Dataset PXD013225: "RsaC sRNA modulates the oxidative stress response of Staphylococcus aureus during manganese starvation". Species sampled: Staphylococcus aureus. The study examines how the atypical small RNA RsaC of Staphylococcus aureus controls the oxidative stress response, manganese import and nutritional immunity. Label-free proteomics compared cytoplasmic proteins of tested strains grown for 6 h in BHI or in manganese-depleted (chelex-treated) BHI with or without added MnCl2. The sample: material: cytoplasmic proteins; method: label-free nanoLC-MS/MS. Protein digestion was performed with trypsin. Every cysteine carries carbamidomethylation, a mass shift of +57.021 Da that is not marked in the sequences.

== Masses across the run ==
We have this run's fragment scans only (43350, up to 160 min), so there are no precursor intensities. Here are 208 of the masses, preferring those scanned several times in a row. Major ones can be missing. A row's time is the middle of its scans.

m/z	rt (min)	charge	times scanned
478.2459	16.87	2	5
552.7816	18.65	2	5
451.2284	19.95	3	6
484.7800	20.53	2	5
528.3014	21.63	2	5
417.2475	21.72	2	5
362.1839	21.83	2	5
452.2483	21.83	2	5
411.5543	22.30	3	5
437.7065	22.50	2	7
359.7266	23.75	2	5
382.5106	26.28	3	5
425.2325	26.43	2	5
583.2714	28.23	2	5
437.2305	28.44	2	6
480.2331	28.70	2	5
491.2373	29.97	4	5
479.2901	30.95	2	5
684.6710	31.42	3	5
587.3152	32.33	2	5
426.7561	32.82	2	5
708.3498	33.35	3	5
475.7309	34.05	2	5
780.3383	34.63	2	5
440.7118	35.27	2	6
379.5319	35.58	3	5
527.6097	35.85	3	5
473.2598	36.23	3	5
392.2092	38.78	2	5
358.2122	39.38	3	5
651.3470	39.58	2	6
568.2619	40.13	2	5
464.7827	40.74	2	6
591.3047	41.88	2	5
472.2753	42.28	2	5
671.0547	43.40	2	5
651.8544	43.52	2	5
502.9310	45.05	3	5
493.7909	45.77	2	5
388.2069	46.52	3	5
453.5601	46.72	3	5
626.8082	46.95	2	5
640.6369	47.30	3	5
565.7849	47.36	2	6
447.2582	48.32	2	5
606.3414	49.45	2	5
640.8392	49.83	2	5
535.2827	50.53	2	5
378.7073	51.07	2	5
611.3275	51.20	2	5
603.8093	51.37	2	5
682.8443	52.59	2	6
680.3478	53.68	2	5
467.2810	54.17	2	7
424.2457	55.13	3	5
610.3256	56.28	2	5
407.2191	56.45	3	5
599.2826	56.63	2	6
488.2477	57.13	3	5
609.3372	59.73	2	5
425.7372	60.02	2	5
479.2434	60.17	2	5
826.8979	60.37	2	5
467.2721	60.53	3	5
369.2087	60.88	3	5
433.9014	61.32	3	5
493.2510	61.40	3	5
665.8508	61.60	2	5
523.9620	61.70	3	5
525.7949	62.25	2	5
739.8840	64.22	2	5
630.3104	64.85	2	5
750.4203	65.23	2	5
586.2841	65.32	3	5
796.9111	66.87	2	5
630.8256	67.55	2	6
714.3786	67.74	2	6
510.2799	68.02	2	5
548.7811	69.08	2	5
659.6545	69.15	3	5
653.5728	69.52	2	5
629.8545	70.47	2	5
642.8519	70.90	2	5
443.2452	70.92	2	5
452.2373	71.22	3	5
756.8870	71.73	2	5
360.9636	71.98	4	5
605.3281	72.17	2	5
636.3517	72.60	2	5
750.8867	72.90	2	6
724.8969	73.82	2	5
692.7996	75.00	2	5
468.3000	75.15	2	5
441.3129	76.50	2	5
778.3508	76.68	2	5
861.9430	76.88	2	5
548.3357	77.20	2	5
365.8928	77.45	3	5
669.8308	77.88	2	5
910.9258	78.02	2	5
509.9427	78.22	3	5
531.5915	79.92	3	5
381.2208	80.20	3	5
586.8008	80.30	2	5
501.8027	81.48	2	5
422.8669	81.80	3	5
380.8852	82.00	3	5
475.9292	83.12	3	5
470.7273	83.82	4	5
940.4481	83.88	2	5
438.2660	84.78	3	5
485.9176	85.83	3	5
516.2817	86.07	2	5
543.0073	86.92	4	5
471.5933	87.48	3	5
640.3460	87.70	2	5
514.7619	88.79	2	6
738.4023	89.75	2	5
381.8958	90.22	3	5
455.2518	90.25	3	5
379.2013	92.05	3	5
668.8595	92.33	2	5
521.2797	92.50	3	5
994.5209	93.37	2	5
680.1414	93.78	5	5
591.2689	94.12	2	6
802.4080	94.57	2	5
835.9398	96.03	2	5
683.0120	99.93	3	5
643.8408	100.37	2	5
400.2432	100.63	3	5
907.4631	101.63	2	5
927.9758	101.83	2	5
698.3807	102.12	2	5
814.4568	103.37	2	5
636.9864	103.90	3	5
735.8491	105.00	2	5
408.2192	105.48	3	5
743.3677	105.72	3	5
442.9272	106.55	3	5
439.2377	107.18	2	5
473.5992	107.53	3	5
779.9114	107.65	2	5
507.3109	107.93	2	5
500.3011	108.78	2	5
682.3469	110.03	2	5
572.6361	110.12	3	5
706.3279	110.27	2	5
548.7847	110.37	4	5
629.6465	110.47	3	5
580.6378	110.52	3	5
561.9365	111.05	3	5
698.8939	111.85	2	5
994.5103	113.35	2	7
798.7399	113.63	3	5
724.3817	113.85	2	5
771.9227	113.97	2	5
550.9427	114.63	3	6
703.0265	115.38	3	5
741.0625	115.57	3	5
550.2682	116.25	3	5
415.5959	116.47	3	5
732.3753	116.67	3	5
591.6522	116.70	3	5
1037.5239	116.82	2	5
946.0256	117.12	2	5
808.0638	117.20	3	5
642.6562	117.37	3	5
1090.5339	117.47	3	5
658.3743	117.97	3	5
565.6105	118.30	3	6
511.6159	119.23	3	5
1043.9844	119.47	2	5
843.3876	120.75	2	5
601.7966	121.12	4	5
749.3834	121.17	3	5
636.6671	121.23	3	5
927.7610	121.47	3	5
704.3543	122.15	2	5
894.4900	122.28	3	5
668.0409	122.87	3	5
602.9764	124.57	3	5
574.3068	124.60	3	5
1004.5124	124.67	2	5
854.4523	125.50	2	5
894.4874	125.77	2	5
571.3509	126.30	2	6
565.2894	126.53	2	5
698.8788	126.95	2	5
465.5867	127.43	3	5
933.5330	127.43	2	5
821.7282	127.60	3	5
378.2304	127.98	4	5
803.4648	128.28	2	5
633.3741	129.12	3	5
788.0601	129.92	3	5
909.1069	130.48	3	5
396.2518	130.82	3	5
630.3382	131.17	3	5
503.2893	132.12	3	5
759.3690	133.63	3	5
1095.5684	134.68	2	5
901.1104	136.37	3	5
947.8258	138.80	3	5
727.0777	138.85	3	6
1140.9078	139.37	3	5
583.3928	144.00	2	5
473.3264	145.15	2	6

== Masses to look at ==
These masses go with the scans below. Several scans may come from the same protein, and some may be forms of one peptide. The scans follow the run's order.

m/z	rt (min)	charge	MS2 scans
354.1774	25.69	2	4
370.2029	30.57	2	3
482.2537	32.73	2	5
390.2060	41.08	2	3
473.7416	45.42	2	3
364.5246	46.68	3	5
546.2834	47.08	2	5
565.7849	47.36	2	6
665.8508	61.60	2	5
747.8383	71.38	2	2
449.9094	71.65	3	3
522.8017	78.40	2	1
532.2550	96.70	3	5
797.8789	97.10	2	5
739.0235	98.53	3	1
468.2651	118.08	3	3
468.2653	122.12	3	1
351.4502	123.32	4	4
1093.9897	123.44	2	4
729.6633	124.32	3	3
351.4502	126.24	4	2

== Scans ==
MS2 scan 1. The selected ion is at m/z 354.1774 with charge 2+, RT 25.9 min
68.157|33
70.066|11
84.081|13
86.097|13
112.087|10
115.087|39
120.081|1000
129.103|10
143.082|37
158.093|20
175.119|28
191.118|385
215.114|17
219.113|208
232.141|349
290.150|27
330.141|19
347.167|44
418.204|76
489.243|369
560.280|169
Top hit: FAAADGR (confidence 99%)
Source protein: Large ribosomal subunit protein bL31B (rpmE2, P66195)
Peak assignments: imm. R-NH3 112.087; int. AA-CO 115.087; imm. F 120.081; int. AA 143.082; y1-NH3 158.093; y1 175.119; a2 191.118; y2-NH3 215.114; b2 219.113; y2 232.141; b3 290.150; y3-NH3 330.141; y3 347.167; y4 418.204; y5 489.243; y6 560.280

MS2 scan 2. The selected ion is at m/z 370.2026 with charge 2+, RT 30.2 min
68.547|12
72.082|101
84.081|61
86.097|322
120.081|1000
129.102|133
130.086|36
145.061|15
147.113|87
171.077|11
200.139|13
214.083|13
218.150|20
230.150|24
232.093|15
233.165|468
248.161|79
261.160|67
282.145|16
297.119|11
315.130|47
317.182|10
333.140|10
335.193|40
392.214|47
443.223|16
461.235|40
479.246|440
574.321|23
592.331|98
Top hit: FLSGSTK (confidence 99%)
Source protein: Large ribosomal subunit protein bL31B (rpmE2, P66195)
Peak assignments: imm. K-NH3 84.081; imm. L/I 86.097; imm. F 120.081; y1-H2O 129.102; y1-NH3 130.086; int. SG 145.061; y1 147.113; int. SGS-H2O 214.083; y2-H2O 230.150; int. SGS 232.093; a2 233.165; y2 248.161; b2 261.160; y3-H2O 317.182; int. SGST 333.140; y3 335.193; y4 392.214; y5-H2O 461.235; y5 479.246; y6-H2O 574.321; y6 592.331

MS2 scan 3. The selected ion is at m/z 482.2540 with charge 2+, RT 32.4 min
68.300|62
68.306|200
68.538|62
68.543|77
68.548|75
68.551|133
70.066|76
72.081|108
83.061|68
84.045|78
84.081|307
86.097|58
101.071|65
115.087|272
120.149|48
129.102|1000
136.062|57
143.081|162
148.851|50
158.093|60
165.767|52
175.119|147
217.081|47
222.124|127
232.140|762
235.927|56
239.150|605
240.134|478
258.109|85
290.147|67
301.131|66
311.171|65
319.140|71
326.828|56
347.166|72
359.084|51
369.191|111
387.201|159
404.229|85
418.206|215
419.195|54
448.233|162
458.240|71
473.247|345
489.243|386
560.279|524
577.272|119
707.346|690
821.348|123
Relative to scan 1, this peptide measures about 256.15 Da heavier. Recurring here: scan 1's y1, y2, y3, y4, y5 and y6.
Top hit: QKFAAADGR (confidence 99%)
Source protein: Large ribosomal subunit protein bL31B (rpmE2, P66195)
Peak assignments: imm. Q-NH3 84.045; imm. K-NH3 84.081; a1 101.071; int. AA-CO 115.087; int. AA 143.081; y1-NH3 158.093; y1 175.119; y2 232.140; b2-H2O 239.150; b2-NH3 240.134; int. AAD 258.109; int. FAA 290.147; y3 347.166; b3-NH3 387.201; b3 404.229; y4 418.206; b4-NH3 458.240; precursor-H2O 2+ 473.247; y5 489.243; y6 560.279; y7 707.346

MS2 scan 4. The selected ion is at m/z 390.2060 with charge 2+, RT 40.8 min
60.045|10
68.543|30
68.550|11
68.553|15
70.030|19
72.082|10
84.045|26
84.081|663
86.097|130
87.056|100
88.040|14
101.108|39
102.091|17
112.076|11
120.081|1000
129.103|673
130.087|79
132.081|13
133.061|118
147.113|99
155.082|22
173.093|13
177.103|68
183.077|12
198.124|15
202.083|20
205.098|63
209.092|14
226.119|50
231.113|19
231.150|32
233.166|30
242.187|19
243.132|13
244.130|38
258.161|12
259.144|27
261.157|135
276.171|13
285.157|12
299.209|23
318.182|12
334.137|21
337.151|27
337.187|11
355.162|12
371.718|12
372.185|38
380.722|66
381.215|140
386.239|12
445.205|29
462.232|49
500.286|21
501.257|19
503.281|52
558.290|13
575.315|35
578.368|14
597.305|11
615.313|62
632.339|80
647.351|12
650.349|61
Top hit: FGLKSNN (confidence 99%)
Source protein: Large ribosomal subunit protein bL31B (rpmE2, P66195)
Peak assignments: imm. S 60.045; imm. K-NH3 84.081; imm. L/I 86.097; imm. N 87.056; imm. K 101.108; imm. F 120.081; y1 133.061; a2 177.103; b2 205.098; int. GLK 299.209; b3 318.182; y3 334.137; int. GLKS 386.239; y4-NH3 445.205; y4 462.232; y5-NH3 558.290; y5 575.315; y6-NH3 615.313; y6 632.339; b6 647.351

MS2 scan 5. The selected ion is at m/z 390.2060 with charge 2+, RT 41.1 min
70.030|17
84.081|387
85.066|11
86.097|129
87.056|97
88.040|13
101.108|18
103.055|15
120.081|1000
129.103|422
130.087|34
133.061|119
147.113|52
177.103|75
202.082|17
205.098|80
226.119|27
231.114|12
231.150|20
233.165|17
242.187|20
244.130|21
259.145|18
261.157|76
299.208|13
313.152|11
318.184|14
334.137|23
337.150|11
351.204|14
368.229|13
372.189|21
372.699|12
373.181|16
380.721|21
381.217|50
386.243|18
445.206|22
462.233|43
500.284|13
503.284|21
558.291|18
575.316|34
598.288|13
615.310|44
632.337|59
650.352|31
The same precursor as scan 4 and at about the same time. Shared peaks include that scan's b2, b3, y1, y3, y4, y5 and y6.
Top hit: FGLKSNN (confidence 99%)
Source protein: Large ribosomal subunit protein bL31B (rpmE2, P66195)
Peak assignments: imm. K-NH3 84.081; imm. L/I 86.097; imm. N 87.056; imm. K 101.108; imm. F 120.081; y1 133.061; a2 177.103; int. SN 202.082; b2 205.098; int. LK 242.187; int. GLK 299.208; b3 318.184; y3 334.137; int. GLKS 386.243; y4-NH3 445.206; y4 462.233; y5-NH3 558.291; y5 575.316; y6-NH3 615.310; y6 632.337

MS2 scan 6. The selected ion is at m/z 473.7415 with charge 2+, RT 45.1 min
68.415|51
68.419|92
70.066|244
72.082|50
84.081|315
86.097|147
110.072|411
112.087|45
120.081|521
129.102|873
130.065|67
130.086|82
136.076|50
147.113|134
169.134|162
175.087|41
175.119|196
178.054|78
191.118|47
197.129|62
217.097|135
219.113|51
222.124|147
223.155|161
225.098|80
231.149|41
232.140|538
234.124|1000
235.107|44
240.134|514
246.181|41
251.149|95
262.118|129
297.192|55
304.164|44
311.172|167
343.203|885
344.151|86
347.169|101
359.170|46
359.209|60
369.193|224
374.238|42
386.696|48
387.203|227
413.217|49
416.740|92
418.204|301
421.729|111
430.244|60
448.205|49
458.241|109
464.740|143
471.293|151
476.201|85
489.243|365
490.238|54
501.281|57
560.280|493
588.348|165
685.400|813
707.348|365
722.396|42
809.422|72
Compared with scan 3, this peptide measures about 17.03 Da lighter. Recurring here: that scan's y1, y2, y3, y4, y5, y6 and y7. Shifted by that mass: scan 3's b3 to 387.203.
Top hit: [Gln->pyro-Glu]-QKFAAADGR (confidence 99%)
Source protein: Large ribosomal subunit protein bL31B (rpmE2, P66195)
Peak assignments: imm. K-NH3 84.081; imm. R-NH3 112.087; imm. F 120.081; y1 175.119; b2-H2O 222.124; y2 232.140; b2 240.134; y3 347.169; a3 359.209; b3-H2O 369.193; b3 387.203; y4 418.204; a4 430.244; b4 458.241; precursor-H2O 2+ 464.740; y5 489.243; y6 560.280; y7 707.348

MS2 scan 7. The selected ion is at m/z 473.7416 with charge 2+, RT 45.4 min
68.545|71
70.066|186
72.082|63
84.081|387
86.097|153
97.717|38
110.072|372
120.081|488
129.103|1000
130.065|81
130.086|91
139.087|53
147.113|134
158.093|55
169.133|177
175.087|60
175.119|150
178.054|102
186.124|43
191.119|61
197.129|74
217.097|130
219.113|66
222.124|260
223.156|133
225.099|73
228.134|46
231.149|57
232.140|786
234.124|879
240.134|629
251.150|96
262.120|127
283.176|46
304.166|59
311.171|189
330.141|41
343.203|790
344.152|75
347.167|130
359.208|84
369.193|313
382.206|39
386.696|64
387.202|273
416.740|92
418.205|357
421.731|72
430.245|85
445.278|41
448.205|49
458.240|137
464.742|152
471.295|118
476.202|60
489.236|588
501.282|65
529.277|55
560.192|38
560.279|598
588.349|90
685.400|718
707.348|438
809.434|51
The same precursor as scan 6 and at about the same time. Recurring here: that scan's b3, b4, y1, y2, y3, y4, y6 and y7.
Top hit: [Gln->pyro-Glu]-QKFAAADGR (confidence 99%)
Source protein: Large ribosomal subunit protein bL31B (rpmE2, P66195)
Peak assignments: imm. K-NH3 84.081; imm. F 120.081; y1-NH3 158.093; y1 175.119; int. FA-CO 191.119; int. FA 219.113; b2-H2O 222.124; y2 232.140; b2 240.134; y3-NH3 330.141; y3 347.167; a3 359.208; b3-H2O 369.193; b3 387.202; y4 418.205; a4 430.245; b4 458.240; a5 501.282; b5 529.277; y6 560.279; y7 707.348

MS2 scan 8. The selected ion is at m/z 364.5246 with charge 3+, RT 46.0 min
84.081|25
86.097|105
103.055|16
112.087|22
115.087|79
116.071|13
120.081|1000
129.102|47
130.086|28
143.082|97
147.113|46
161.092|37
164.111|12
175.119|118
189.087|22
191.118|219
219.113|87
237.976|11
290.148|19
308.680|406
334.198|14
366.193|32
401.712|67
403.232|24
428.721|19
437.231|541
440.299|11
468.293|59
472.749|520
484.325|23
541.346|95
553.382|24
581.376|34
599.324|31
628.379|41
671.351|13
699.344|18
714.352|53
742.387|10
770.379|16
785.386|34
Compared with scan 1, this peptide measures about 384.21 Da heavier. The peaks in common include that scan's b2, b3 and y1.
Top hit: FAAADGRVER (confidence 99%)
Source protein: Large ribosomal subunit protein bL31B (rpmE2, P66195)
Peak assignments: imm. R-NH3 112.087; int. AA-CO 115.087; imm. F 120.081; int. AA 143.082; y1 175.119; a2 191.118; b2 219.113; b3 290.148; y5 2+ 308.680; y6 2+ 366.193; y7 2+ 401.712; y3 403.232; y8-NH3 2+ 428.721; y8 2+ 437.231; y9 2+ 472.749; y5-NH3 599.324; y6-NH3 714.352; y7-NH3 785.386

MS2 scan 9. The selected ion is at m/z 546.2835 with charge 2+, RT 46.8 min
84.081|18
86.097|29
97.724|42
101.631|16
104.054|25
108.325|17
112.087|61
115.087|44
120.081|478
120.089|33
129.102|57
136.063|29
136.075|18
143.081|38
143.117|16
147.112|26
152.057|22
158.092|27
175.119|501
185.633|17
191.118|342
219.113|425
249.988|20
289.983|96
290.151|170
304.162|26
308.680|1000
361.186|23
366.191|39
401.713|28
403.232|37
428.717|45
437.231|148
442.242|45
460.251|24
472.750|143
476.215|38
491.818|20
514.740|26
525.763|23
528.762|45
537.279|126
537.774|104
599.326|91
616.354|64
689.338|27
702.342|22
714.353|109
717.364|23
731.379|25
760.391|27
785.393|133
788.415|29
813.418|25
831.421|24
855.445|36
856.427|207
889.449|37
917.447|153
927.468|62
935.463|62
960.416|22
The same neutral mass as scan 8, at another charge. Recurring here: scan 8's b3, y1, y3, y5 2+, y6 2+, y7 2+, y8 2+ and y9 2+.
Top hit: FAAADGRVER (confidence 99%)
Source protein: Large ribosomal subunit protein bL31B (rpmE2, P66195)
Peak assignments: imm. R-NH3 112.087; int. AA-CO 115.087; imm. F 120.081; int. AA 143.081; y1-NH3 158.092; y1 175.119; a2 191.118; b2 219.113; b3 290.151; y2 304.162; y5 2+ 308.680; b4 361.186; y6 2+ 366.191; y7 2+ 401.713; y3 403.232; y8-NH3 2+ 428.717; y8 2+ 437.231; int. GRVE 442.242; y9 2+ 472.750; b5 476.215; precursor-H2O 2+ 537.279; precursor-NH3 2+ 537.774; y5-NH3 599.326; y5 616.354; b7 689.338; y6-NH3 714.353; y6 731.379; y7-NH3 785.393; y8-H2O 855.445; y8-NH3 856.427; a9 889.449; b9 917.447; y9-NH3 927.468

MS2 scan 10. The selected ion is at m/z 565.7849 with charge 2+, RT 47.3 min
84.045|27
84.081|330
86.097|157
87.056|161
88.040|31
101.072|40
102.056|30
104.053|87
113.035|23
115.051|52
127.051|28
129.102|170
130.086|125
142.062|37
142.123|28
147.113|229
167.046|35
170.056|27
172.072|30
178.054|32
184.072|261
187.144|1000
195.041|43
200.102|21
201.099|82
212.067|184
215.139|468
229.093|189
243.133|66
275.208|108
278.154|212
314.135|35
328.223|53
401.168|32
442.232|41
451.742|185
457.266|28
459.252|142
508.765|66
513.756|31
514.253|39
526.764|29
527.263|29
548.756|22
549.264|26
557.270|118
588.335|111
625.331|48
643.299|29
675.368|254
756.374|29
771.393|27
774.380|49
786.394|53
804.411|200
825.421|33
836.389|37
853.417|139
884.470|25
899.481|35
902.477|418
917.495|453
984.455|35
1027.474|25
Top hit: NNPERIEMK (confidence 99%)
Source protein: Large ribosomal subunit protein bL33B (rpmG2, P66230)
Peak assignments: imm. E-H2O 84.045; imm. K-NH3 84.081; imm. L/I 86.097; a1 87.056; imm. E 102.056; imm. M 104.053; y1-H2O 129.102; y1-NH3 130.086; y1 147.113; a2 201.099; b2-NH3 212.067; b2 229.093; y2 278.154; y7 2+ 451.742; y8 2+ 508.765; precursor-NH3 2+ 557.270; int. PERIE 625.331; int. PERIEM 756.374; a7 825.421; b7-NH3 836.389; b7 853.417; y7-H2O 884.470; y7 902.477; b8 984.455
Another precursor seems to contribute: TILESPTDKK/2 at m/z 566.32, with b2 215.139; y2 275.208; b3 328.223; b4 457.266; y5 588.335; y6 675.368; y7 804.411; y8 917.495

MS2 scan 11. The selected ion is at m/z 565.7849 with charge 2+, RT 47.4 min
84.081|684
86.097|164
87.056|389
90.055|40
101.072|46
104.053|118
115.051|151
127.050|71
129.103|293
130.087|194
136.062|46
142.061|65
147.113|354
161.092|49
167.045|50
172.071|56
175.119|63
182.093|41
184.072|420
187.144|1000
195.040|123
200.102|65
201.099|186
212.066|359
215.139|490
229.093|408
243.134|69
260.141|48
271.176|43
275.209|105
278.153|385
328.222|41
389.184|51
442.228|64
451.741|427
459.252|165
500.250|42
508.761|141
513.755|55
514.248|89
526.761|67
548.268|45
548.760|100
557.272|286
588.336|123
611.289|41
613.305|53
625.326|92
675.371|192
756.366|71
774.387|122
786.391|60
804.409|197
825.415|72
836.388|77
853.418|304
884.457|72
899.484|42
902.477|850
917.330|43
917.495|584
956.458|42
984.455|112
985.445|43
The same precursor as scan 10 and at about the same time. The peaks in common include that scan's b2, b7, b8, y1, y2, y7, y7 2+ and y8 2+.
Top hit: NNPERIEMK (confidence 99%)
Source protein: Large ribosomal subunit protein bL33B (rpmG2, P66230)
Peak assignments: imm. K-NH3 84.081; imm. L/I 86.097; a1 87.056; imm. M 104.053; y1-H2O 129.103; y1-NH3 130.087; y1 147.113; a2 201.099; b2-NH3 212.066; b2 229.093; int. IE 243.134; y2-H2O 260.141; y2 278.153; y3-H2O 389.184; y7 2+ 451.741; y8-NH3 2+ 500.250; y8 2+ 508.761; precursor-NH3 2+ 557.272; b5 611.289; int. PERIE 625.326; int. PERIEM 756.366; b7-NH3 836.388; b7 853.418; y7-H2O 884.457; y7 902.477; a8 956.458; b8 984.455
Another precursor seems to contribute: TILESPTDKK/2 at m/z 566.32, with b2 215.139; y2 275.209; b3 328.222; y5 588.336; y6 675.371; y7 804.409; y8 917.495

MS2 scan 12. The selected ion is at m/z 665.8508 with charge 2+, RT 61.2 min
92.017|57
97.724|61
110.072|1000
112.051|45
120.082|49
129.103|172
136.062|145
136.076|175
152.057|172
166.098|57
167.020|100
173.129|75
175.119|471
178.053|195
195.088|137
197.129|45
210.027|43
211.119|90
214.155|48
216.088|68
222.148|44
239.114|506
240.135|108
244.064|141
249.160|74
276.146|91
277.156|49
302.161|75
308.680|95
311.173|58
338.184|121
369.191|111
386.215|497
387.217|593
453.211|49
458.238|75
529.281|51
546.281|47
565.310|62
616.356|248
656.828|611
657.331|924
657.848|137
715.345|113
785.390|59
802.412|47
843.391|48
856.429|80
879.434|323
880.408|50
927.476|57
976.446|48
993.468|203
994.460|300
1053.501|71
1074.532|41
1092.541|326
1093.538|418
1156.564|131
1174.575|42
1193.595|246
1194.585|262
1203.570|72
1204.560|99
Relative to scan 7, the neutral mass is about 384.22 Da heavier. The peaks in common include that scan's b2, b4, b5 and y1. Shifted by that mass: scan 7's y2 to 616.356 (y5 here), y4 to 802.412 (y7 here).
Top hit: [Gln->pyro-Glu]-QKFAAADGRVER (confidence 90%)
Source protein: Large ribosomal subunit protein bL31B (rpmE2, P66195)
Peak assignments: imm. F 120.082; y1 175.119; b2 240.135; b3-H2O 369.191; b4 458.238; b5 529.281; y10 2+ 546.281; y5 616.356; precursor-NH3 2+ 657.331; b7 715.345; y7-NH3 785.390; y7 802.412; y8-NH3 856.429; y9-NH3 927.476; y10-NH3 1074.532; b11 1156.564

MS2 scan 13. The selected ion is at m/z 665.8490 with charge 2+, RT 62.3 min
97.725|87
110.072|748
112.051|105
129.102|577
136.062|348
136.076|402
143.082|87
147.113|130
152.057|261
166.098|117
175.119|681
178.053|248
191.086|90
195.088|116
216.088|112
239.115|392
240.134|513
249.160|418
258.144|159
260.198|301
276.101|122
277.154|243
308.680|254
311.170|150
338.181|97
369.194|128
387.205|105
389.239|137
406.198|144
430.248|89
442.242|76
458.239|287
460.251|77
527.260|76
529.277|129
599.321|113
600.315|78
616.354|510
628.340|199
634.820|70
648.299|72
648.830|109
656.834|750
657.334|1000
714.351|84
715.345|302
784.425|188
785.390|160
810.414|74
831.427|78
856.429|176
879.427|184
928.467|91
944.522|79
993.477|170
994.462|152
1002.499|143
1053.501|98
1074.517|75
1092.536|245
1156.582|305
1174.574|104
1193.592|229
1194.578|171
The same precursor as scan 12. Shared peaks include that scan's b2, b4, b5, b7, b11, y1 and y5.
Top hit: [Gln->pyro-Glu]-QKFAAADGRVER (confidence 99%)
Source protein: Large ribosomal subunit protein bL31B (rpmE2, P66195)
Peak assignments: y1 175.119; b2 240.134; b3-H2O 369.194; b3 387.205; a4 430.248; int. GRVE 442.242; b4 458.239; b5 529.277; y5-NH3 599.321; b6 600.315; y5 616.354; precursor-H2O 2+ 656.834; precursor-NH3 2+ 657.334; y6-NH3 714.351; b7 715.345; y7-NH3 785.390; y8-NH3 856.429; b9 928.467; y10-NH3 1074.517; b11 1156.582

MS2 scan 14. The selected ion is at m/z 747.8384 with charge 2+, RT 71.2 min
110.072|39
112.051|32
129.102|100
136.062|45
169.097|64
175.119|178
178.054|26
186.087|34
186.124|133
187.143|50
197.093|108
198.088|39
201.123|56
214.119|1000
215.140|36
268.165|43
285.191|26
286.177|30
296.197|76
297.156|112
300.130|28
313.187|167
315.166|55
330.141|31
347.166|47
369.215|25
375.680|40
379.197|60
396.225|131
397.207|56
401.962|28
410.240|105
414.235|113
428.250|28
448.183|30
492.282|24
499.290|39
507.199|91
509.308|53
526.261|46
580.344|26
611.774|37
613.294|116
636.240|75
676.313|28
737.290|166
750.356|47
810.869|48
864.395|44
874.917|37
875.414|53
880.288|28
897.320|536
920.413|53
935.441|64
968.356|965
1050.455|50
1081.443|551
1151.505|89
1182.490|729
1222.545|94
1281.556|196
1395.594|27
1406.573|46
Top hit: VNVTLACTECGDR (confidence 99%)
Source protein: Large ribosomal subunit protein bL33B (rpmG2, P66230) (or a close relative)
Peak assignments: y1 175.119; a2 186.124; int. TL-CO 187.143; b2-NH3 197.093; int. VT 201.123; b2 214.119; int. TL 215.140; int. TLA-H2O 268.165; a3 285.191; int. TLA 286.177; int. NVT-H2O 297.156; b3 313.187; int. NVT 315.166; y3-NH3 330.141; y3 347.166; b4-H2O 396.225; b4-NH3 397.207; b4 414.235; int. NVTL 428.250; y4 507.199; b5-H2O 509.308; b6-H2O 580.344; y5 636.240; y6 737.290; y7-NH3 880.288; y7 897.320; y8 968.356; y9 1081.443; y10 1182.490; y11 1281.556; y12 1395.594
Another precursor seems to contribute: GSANYKANNVATDANHSYTSR/3 at m/z 747.68, with y4 526.261; y5 613.294; y6 750.356; y7 864.395; y9 1050.455; y10 1151.505; y11 1222.545

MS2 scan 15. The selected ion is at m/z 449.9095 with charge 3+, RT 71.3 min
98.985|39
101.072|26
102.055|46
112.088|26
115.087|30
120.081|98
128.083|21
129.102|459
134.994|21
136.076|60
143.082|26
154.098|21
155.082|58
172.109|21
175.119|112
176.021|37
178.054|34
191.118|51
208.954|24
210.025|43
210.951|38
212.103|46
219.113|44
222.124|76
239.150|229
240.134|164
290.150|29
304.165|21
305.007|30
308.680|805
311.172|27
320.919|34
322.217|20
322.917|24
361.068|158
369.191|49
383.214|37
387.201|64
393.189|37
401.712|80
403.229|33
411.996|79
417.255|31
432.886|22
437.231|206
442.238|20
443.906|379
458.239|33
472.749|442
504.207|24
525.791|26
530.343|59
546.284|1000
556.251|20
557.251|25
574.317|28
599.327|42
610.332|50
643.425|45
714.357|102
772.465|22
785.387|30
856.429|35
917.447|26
Relative to scan 9, this peptide measures about 256.15 Da heavier. The peaks in common include that scan's y1, y2, y3, y5 2+, y7 2+, y8 2+ and y9 2+.
Top hit: QKFAAADGRVER (confidence 99%)
Source protein: Large ribosomal subunit protein bL31B (rpmE2, P66195)
Peak assignments: a1 101.072; imm. E 102.055; imm. R-NH3 112.088; int. AA-CO 115.087; b2-H2O 2+ 120.081; int. AA 143.082; y1 175.119; int. FA-CO 191.118; int. FA 219.113; b2-H2O 239.150; b2-NH3 240.134; int. FAA 290.150; y2 304.165; y5 2+ 308.680; b3-NH3 387.201; y7 2+ 401.712; y3 403.229; y8 2+ 437.231; int. GRVE 442.238; precursor-H2O 3+ 443.906; b4-NH3 458.239; y9 2+ 472.749; y10 2+ 546.284; b6-H2O 599.327; y11 2+ 610.332; b7-H2O 714.357; y7-NH3 785.387; y8-NH3 856.429

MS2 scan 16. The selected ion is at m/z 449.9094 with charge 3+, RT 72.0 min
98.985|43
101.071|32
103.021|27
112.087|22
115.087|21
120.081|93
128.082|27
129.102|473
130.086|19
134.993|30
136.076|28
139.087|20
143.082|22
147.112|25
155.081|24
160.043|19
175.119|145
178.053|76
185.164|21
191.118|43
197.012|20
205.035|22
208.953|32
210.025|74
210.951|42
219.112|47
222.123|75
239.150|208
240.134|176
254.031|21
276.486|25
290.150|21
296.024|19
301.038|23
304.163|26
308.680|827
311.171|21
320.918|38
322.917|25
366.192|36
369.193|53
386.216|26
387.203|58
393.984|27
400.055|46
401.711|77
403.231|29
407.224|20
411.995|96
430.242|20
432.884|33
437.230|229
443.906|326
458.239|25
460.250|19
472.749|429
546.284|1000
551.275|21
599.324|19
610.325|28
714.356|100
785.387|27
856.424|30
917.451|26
Same precursor as scan 15. Shared peaks include that scan's y2, y3, y5 2+, y7 2+, y8 2+, y9 2+, y10 2+ and y11 2+.
Top hit: QKFAAADGRVER (confidence 99%)
Source protein: Large ribosomal subunit protein bL31B (rpmE2, P66195)
Peak assignments: a1 101.071; imm. R-NH3 112.087; int. AA-CO 115.087; b2-H2O 2+ 120.081; int. AA 143.082; y1 175.119; int. FA-CO 191.118; int. FA 219.112; b2-H2O 239.150; b2-NH3 240.134; int. FAA 290.150; y2 304.163; y5 2+ 308.680; y6 2+ 366.192; b3-H2O 386.216; b3-NH3 387.203; y7 2+ 401.711; y3 403.231; y11 3+ 407.224; y8 2+ 437.230; precursor-H2O 3+ 443.906; b4-NH3 458.239; y9 2+ 472.749; y10 2+ 546.284; b6-H2O 599.324; y11 2+ 610.325; b7-H2O 714.356; y7-NH3 785.387; y8-NH3 856.424

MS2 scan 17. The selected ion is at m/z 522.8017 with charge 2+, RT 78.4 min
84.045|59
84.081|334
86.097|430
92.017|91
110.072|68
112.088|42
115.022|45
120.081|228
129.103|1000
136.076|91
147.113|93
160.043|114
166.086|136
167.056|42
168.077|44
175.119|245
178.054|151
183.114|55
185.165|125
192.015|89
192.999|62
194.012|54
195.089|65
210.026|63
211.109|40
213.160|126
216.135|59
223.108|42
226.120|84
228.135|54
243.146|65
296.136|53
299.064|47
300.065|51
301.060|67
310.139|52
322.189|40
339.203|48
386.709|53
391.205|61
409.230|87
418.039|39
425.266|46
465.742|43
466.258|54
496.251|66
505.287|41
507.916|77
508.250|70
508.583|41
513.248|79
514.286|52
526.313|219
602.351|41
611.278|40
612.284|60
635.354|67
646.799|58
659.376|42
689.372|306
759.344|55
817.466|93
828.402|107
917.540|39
Top hit: LNKYTLHR (confidence 99%)
Source protein: Large ribosomal subunit protein bL33B (rpmG2, P66230)
Peak assignments: imm. K-NH3 84.081; imm. L/I 86.097; imm. H 110.072; imm. R-NH3 112.088; imm. Y 136.076; y1 175.119; b2-NH3 211.109; b2 228.135; b3-NH3 339.203; y6 2+ 409.230; y3 425.266; y7 2+ 466.258; precursor-NH3 2+ 514.286; y4 526.313; y5 689.372; y6 817.466

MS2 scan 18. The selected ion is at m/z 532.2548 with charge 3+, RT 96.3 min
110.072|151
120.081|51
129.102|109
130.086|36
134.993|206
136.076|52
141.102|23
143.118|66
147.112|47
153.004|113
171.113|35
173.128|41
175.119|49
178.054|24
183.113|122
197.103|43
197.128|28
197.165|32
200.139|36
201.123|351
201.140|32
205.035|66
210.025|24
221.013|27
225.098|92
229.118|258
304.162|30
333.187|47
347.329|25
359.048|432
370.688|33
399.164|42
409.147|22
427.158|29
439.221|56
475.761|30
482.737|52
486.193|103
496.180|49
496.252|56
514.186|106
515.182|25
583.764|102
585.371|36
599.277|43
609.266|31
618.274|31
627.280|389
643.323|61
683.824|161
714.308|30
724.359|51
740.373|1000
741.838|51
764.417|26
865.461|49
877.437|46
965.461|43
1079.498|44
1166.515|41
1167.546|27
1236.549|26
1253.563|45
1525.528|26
Top hit: LDISSDSHPFYTGR (confidence 99%)
Source protein: Large ribosomal subunit protein bL31B (rpmE2, P66195)
Peak assignments: imm. H 110.072; imm. F 120.081; imm. Y 136.076; y1 175.119; int. SH-CO 197.103; a2 201.123; int. SH 225.098; b2 229.118; y3 333.187; y6 2+ 370.688; int. SDSH 427.158; y7 2+ 439.221; y8 2+ 482.737; y4 496.252; y10 2+ 583.764; y11-H2O 2+ 618.274; y11 2+ 627.280; y5 643.323; y12 2+ 683.824; y6 740.373; y7 877.437; y9 1079.498; y10 1166.515; y11 1253.563

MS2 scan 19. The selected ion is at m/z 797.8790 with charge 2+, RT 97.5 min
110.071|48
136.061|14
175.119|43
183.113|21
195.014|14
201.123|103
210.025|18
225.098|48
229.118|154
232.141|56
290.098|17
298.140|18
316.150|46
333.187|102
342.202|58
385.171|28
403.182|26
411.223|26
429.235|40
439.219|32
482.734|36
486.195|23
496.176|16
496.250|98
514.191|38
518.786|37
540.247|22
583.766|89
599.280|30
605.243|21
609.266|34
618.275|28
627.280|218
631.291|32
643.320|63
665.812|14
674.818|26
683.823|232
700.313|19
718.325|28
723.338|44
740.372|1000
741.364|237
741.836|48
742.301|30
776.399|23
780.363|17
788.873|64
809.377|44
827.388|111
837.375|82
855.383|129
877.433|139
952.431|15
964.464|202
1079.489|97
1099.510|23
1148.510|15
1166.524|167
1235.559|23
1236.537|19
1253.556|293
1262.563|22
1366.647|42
The same neutral mass as scan 18, in a different charge state. Shared peaks include scan 18's y7 2+, y8 2+, y9, y10, y10 2+, y11, y11 2+ and y12 2+.
Top hit: LDISSDSHPFYTGR (confidence 99%)
Source protein: Large ribosomal subunit protein bL31B (rpmE2, P66195)
Peak assignments: imm. H 110.071; y1 175.119; a2 201.123; int. SH 225.098; b2 229.118; y2 232.141; int. SSD 290.098; int. DIS-H2O 298.140; int. DIS 316.150; y3 333.187; b3 342.202; int. DISS 403.182; b4-H2O 411.223; b4 429.235; y7 2+ 439.219; y8 2+ 482.734; y4 496.250; y9 2+ 540.247; y10 2+ 583.766; y11-H2O 2+ 618.275; y11 2+ 627.280; b6 631.291; y5 643.320; y12-H2O 2+ 674.818; y12 2+ 683.823; b7-H2O 700.313; b7 718.325; y6 740.372; precursor-H2O 2+ 788.873; a8 827.388; b8-H2O 837.375; b8 855.383; y7 877.433; b9 952.431; y8 964.464; y9 1079.489; b10 1099.510; y10-H2O 1148.510; y10 1166.524; y11-NH3 1236.537; y11 1253.556; b11 1262.563; y12 1366.647

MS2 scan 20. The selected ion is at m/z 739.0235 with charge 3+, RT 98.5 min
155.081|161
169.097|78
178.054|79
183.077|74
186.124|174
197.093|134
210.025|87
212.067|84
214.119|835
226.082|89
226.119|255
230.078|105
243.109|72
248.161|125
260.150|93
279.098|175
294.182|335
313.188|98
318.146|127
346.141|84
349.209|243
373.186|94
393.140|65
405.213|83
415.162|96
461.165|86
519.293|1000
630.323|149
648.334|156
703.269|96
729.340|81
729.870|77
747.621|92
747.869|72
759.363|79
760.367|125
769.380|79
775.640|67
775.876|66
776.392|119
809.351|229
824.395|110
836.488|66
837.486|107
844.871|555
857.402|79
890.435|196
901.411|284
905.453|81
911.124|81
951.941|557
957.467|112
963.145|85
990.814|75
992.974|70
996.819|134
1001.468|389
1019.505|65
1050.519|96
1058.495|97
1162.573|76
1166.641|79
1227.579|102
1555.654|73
Relative to scan 14, this peptide measures about 720.39 Da heavier. Shared peaks include that scan's b2 and b3. Moved by the same mass: that scan's y4 to 1227.579 (y10 here).
Top hit: VNVTLACTECGDRNYITTK (confidence 99%)
Source protein: Large ribosomal subunit protein bL33B (rpmG2, P66230) (or a close relative)
Peak assignments: a2 186.124; b2-NH3 197.093; b2 214.119; y2 248.161; b3 313.188; y3 349.209; y12 2+ 729.340; y13 2+ 809.351; y14 2+ 844.871; y15 2+ 901.411; y16 2+ 951.941; y17 2+ 1001.468; y9-NH3 1050.519; y18 2+ 1058.495; y10 1227.579

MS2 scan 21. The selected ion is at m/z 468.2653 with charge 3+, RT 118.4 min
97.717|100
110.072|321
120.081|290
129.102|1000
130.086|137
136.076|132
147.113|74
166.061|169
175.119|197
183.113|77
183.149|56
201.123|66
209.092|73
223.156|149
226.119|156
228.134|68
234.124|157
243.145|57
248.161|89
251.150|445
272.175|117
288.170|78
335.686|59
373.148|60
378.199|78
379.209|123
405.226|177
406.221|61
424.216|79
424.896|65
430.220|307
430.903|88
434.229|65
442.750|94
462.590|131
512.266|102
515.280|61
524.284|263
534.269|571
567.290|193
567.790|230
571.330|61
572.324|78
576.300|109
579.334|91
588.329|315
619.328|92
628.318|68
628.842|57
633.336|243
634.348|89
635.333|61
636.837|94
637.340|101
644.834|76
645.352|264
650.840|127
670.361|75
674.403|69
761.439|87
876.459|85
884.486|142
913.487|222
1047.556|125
Relative to scan 17, this peptide measures about 358.19 Da heavier. The peaks in common include scan 17's b2. Shifted by that mass, divided by the ion's charge: scan 17's y4 to 884.486 (y7 here), y5 to 1047.556 (y8 here), y6 2+ to 588.329 (y9 2+ here), y7 2+ to 645.352 (y10 2+ here).
Top hit: LNKYTLHRETK (confidence 99%)
Source protein: Large ribosomal subunit protein bL33B (rpmG2, P66230)
Peak assignments: imm. H 110.072; y1-H2O 129.102; y1-NH3 130.086; imm. Y 136.076; y1 147.113; b2 228.134; y2 248.161; y5 2+ 335.686; int. YTL 378.199; y7 2+ 442.750; precursor-NH3 3+ 462.590; y8-H2O 2+ 515.280; y8 2+ 524.284; y9 2+ 588.329; b10 2+ 628.842; y10-NH3 2+ 636.837; y10-NH3 2+ isotope 637.340; y10 2+ 645.352; y5 670.361; y7 884.486; y8 1047.556
Another precursor seems to contribute: LHQFDKVEMVR/3 at m/z 467.91, with y1 175.119; b2 251.150; b3 379.209; y3 405.226; y4 534.269; y5 633.336; y7 876.459

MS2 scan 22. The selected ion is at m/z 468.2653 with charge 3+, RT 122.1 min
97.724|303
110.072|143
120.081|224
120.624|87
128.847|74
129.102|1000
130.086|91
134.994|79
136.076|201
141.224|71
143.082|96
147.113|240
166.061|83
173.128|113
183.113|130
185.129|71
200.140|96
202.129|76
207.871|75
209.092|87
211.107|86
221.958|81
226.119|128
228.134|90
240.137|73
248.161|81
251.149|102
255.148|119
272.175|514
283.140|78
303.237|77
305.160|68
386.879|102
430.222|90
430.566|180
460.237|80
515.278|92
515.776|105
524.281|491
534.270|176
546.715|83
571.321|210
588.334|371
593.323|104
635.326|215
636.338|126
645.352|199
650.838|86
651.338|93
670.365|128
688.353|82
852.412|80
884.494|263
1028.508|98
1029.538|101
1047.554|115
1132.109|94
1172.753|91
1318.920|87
The same precursor as scan 21, but 4 min later. Recurring here: scan 21's y1, y2, y5, y7, y8, y8 2+, y9 2+ and y10 2+.
Top hit: LNKYTLHRETK (confidence 99%)
Source protein: Large ribosomal subunit protein bL33B (rpmG2, P66230)
Peak assignments: imm. H 110.072; y1-H2O 129.102; y1-NH3 130.086; imm. Y 136.076; y1 147.113; a2 200.140; b2-NH3 211.107; b2 228.134; y2 248.161; b4-H2O 2+ 251.149; y8-H2O 2+ 515.278; y8-NH3 2+ 515.776; y8 2+ 524.281; y9 2+ 588.334; y10-H2O 2+ 636.338; y10 2+ 645.352; y5 670.365; y7 884.494; y8-H2O 1029.538; y8 1047.554

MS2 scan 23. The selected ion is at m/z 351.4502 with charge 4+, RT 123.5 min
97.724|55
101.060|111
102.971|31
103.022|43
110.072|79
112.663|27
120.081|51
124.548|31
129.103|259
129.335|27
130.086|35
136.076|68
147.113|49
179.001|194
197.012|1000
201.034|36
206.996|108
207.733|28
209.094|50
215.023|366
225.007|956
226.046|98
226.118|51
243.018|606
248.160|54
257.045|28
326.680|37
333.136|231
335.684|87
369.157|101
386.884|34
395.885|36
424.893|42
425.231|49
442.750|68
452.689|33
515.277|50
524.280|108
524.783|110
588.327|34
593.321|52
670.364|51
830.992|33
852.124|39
The same neutral mass as scan 21, at another charge, but 5 min later. Shared peaks include that scan's y1, y2, y5, y5 2+, y7 2+, y8 2+ and y9 2+.
Top hit: LNKYTLHRETK (confidence 90%)
Source protein: Large ribosomal subunit protein bL33B (rpmG2, P66230)
Peak assignments: imm. H 110.072; y1-H2O 129.103; y1-NH3 130.086; imm. Y 136.076; y1 147.113; y2 248.160; y5-H2O 2+ 326.680; y5 2+ 335.684; y7 2+ 442.750; y8-H2O 2+ 515.277; y8 2+ 524.280; y8 2+ isotope 524.783; y9 2+ 588.327; y5 670.364

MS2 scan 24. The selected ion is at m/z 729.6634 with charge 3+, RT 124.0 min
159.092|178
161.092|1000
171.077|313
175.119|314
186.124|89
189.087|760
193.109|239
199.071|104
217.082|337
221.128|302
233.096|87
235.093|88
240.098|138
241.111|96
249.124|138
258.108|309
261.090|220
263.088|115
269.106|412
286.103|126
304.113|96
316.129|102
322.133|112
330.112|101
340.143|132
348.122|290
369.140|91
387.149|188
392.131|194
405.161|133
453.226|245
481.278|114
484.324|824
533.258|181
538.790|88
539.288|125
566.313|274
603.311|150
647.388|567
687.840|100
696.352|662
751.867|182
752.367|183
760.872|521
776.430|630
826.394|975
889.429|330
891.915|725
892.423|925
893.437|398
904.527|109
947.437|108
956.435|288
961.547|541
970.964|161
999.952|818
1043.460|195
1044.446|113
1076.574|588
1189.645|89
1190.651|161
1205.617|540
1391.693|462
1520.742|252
Top hit: TSSEMMEWEDGKEYPVIR (confidence 99%)
Source protein: Large ribosomal subunit protein bL31B (rpmE2, P66195)
Peak assignments: imm. W 159.092; a2 161.092; b2-H2O 171.077; y1 175.119; int. GK 186.124; b2 189.087; int. SE-H2O 199.071; int. SE 217.082; int. EM-CO 233.096; int. MM-CO 235.093; b3-H2O 258.108; int. EM 261.090; int. MM 263.088; int. SSE-H2O 286.103; int. SSE 304.113; int. EW 316.129; int. SEM-H2O 330.112; int. SEM 348.122; b4-H2O 387.149; int. EMM 392.131; b4 405.161; y8 2+ 481.278; y4 484.324; y9 2+ 538.790; y10 2+ 603.311; y5 647.388; y11-NH3 2+ 687.840; y11 2+ 696.352; y12-H2O 2+ 751.867; y12-NH3 2+ 752.367; y12 2+ 760.872; y6 776.430; y13 2+ 826.394; y14 2+ 891.915; y14 2+ isotope 892.423; y7 904.527; y15-H2O 2+ 947.437; y15 2+ 956.435; y8 961.547; y16 2+ 999.952; y17 2+ 1043.460; y9 1076.574; y10 1205.617; y11 1391.693; y12 1520.742

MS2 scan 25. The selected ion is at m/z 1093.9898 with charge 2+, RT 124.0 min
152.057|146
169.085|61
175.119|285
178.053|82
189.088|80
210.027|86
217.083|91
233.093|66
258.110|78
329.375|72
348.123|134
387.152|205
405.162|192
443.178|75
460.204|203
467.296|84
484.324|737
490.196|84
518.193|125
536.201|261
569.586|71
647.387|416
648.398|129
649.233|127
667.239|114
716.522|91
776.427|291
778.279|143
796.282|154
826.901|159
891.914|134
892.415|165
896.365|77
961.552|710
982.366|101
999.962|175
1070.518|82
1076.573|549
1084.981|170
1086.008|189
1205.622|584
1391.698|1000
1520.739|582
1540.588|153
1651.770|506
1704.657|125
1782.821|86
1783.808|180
Same neutral mass as scan 24, in a different charge state and at about the same time. The peaks in common include scan 24's y5, y6, y8, y9, y10, y11, y12 and y14 2+.
Top hit: TSSEMMEWEDGKEYPVIR (confidence 99%)
Source protein: Large ribosomal subunit protein bL31B (rpmE2, P66195)
Peak assignments: y1 175.119; b2 189.088; int. SE 217.083; b3-H2O 258.110; int. SEM 348.123; b4-H2O 387.152; b4 405.162; y4-NH3 467.296; y4 484.324; b5-H2O 518.193; b5 536.201; y5 647.387; b6-H2O 649.233; b6 667.239; y6 776.427; b7-H2O 778.279; b7 796.282; y14 2+ 891.914; y14 2+ isotope 892.415; y8 961.552; b8 982.366; y9 1076.573; precursor-H2O 2+ 1084.981; y10 1205.622; y11 1391.698; y12 1520.739; b13 1540.588; y13 1651.770; y14 1782.821

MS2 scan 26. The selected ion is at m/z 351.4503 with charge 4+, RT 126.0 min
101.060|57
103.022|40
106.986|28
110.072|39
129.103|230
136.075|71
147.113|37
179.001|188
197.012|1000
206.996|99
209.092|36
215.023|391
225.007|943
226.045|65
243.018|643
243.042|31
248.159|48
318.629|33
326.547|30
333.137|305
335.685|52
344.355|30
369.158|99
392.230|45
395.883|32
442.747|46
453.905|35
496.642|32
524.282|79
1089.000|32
The same precursor as scan 23, but 2 min later. The peaks in common include that scan's y1, y2, y5 2+, y7 2+ and y8 2+.
Top hit: LNKYTLHRETK (confidence 90%)
Source protein: Large ribosomal subunit protein bL33B (rpmG2, P66230)
Peak assignments: imm. H 110.072; y1-H2O 129.103; imm. Y 136.075; y1 147.113; y2 248.159; y5 2+ 335.685; y6 2+ 392.230; y7 2+ 442.747; y8 2+ 524.282

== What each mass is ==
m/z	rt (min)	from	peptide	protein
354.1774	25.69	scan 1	FAAADGR	rpmE2
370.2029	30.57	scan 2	FLSGSTK	rpmE2
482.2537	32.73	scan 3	QKFAAADGR	rpmE2
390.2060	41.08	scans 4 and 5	FGLKSNN	rpmE2
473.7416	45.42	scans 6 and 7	[Gln->pyro-Glu]-QKFAAADGR	rpmE2
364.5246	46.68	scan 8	FAAADGRVER	rpmE2
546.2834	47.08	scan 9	FAAADGRVER	rpmE2
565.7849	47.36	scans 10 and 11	NNPERIEMK	rpmG2
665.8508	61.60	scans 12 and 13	[Gln->pyro-Glu]-QKFAAADGRVER	rpmE2
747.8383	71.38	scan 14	VNVTLACTECGDR	rpmG2 (or a close relative)
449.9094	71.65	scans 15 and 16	QKFAAADGRVER	rpmE2
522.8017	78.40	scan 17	LNKYTLHR	rpmG2
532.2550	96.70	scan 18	LDISSDSHPFYTGR	rpmE2
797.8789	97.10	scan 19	LDISSDSHPFYTGR	rpmE2
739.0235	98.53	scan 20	VNVTLACTECGDRNYITTK	rpmG2 (or a close relative)
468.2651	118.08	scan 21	LNKYTLHRETK	rpmG2
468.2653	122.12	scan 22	LNKYTLHRETK	rpmG2
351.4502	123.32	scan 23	LNKYTLHRETK	rpmG2
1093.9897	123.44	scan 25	TSSEMMEWEDGKEYPVIR	rpmE2
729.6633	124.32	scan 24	TSSEMMEWEDGKEYPVIR	rpmE2
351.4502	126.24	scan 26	LNKYTLHRETK	rpmG2

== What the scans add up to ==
- Scans 1, 2, 3, 4, 5, 6, 7, 8, 9, 12, 13, 15, 16, 18, 19, 24 and 25: 8 peptides of Large ribosomal subunit protein bL31B (rpmE2, P66195). These scans cover residues 23-73 and 78-84 of its 84 residues.
- Scans 10, 11, 14, 17, 20, 21, 22, 23 and 26: 5 peptides of Large ribosomal subunit protein bL33B (rpmG2, P66230). These scans cover residues 3-21, 25-33 and 39-49 of its 49 residues. 2 of the peptides could also come from a close relative.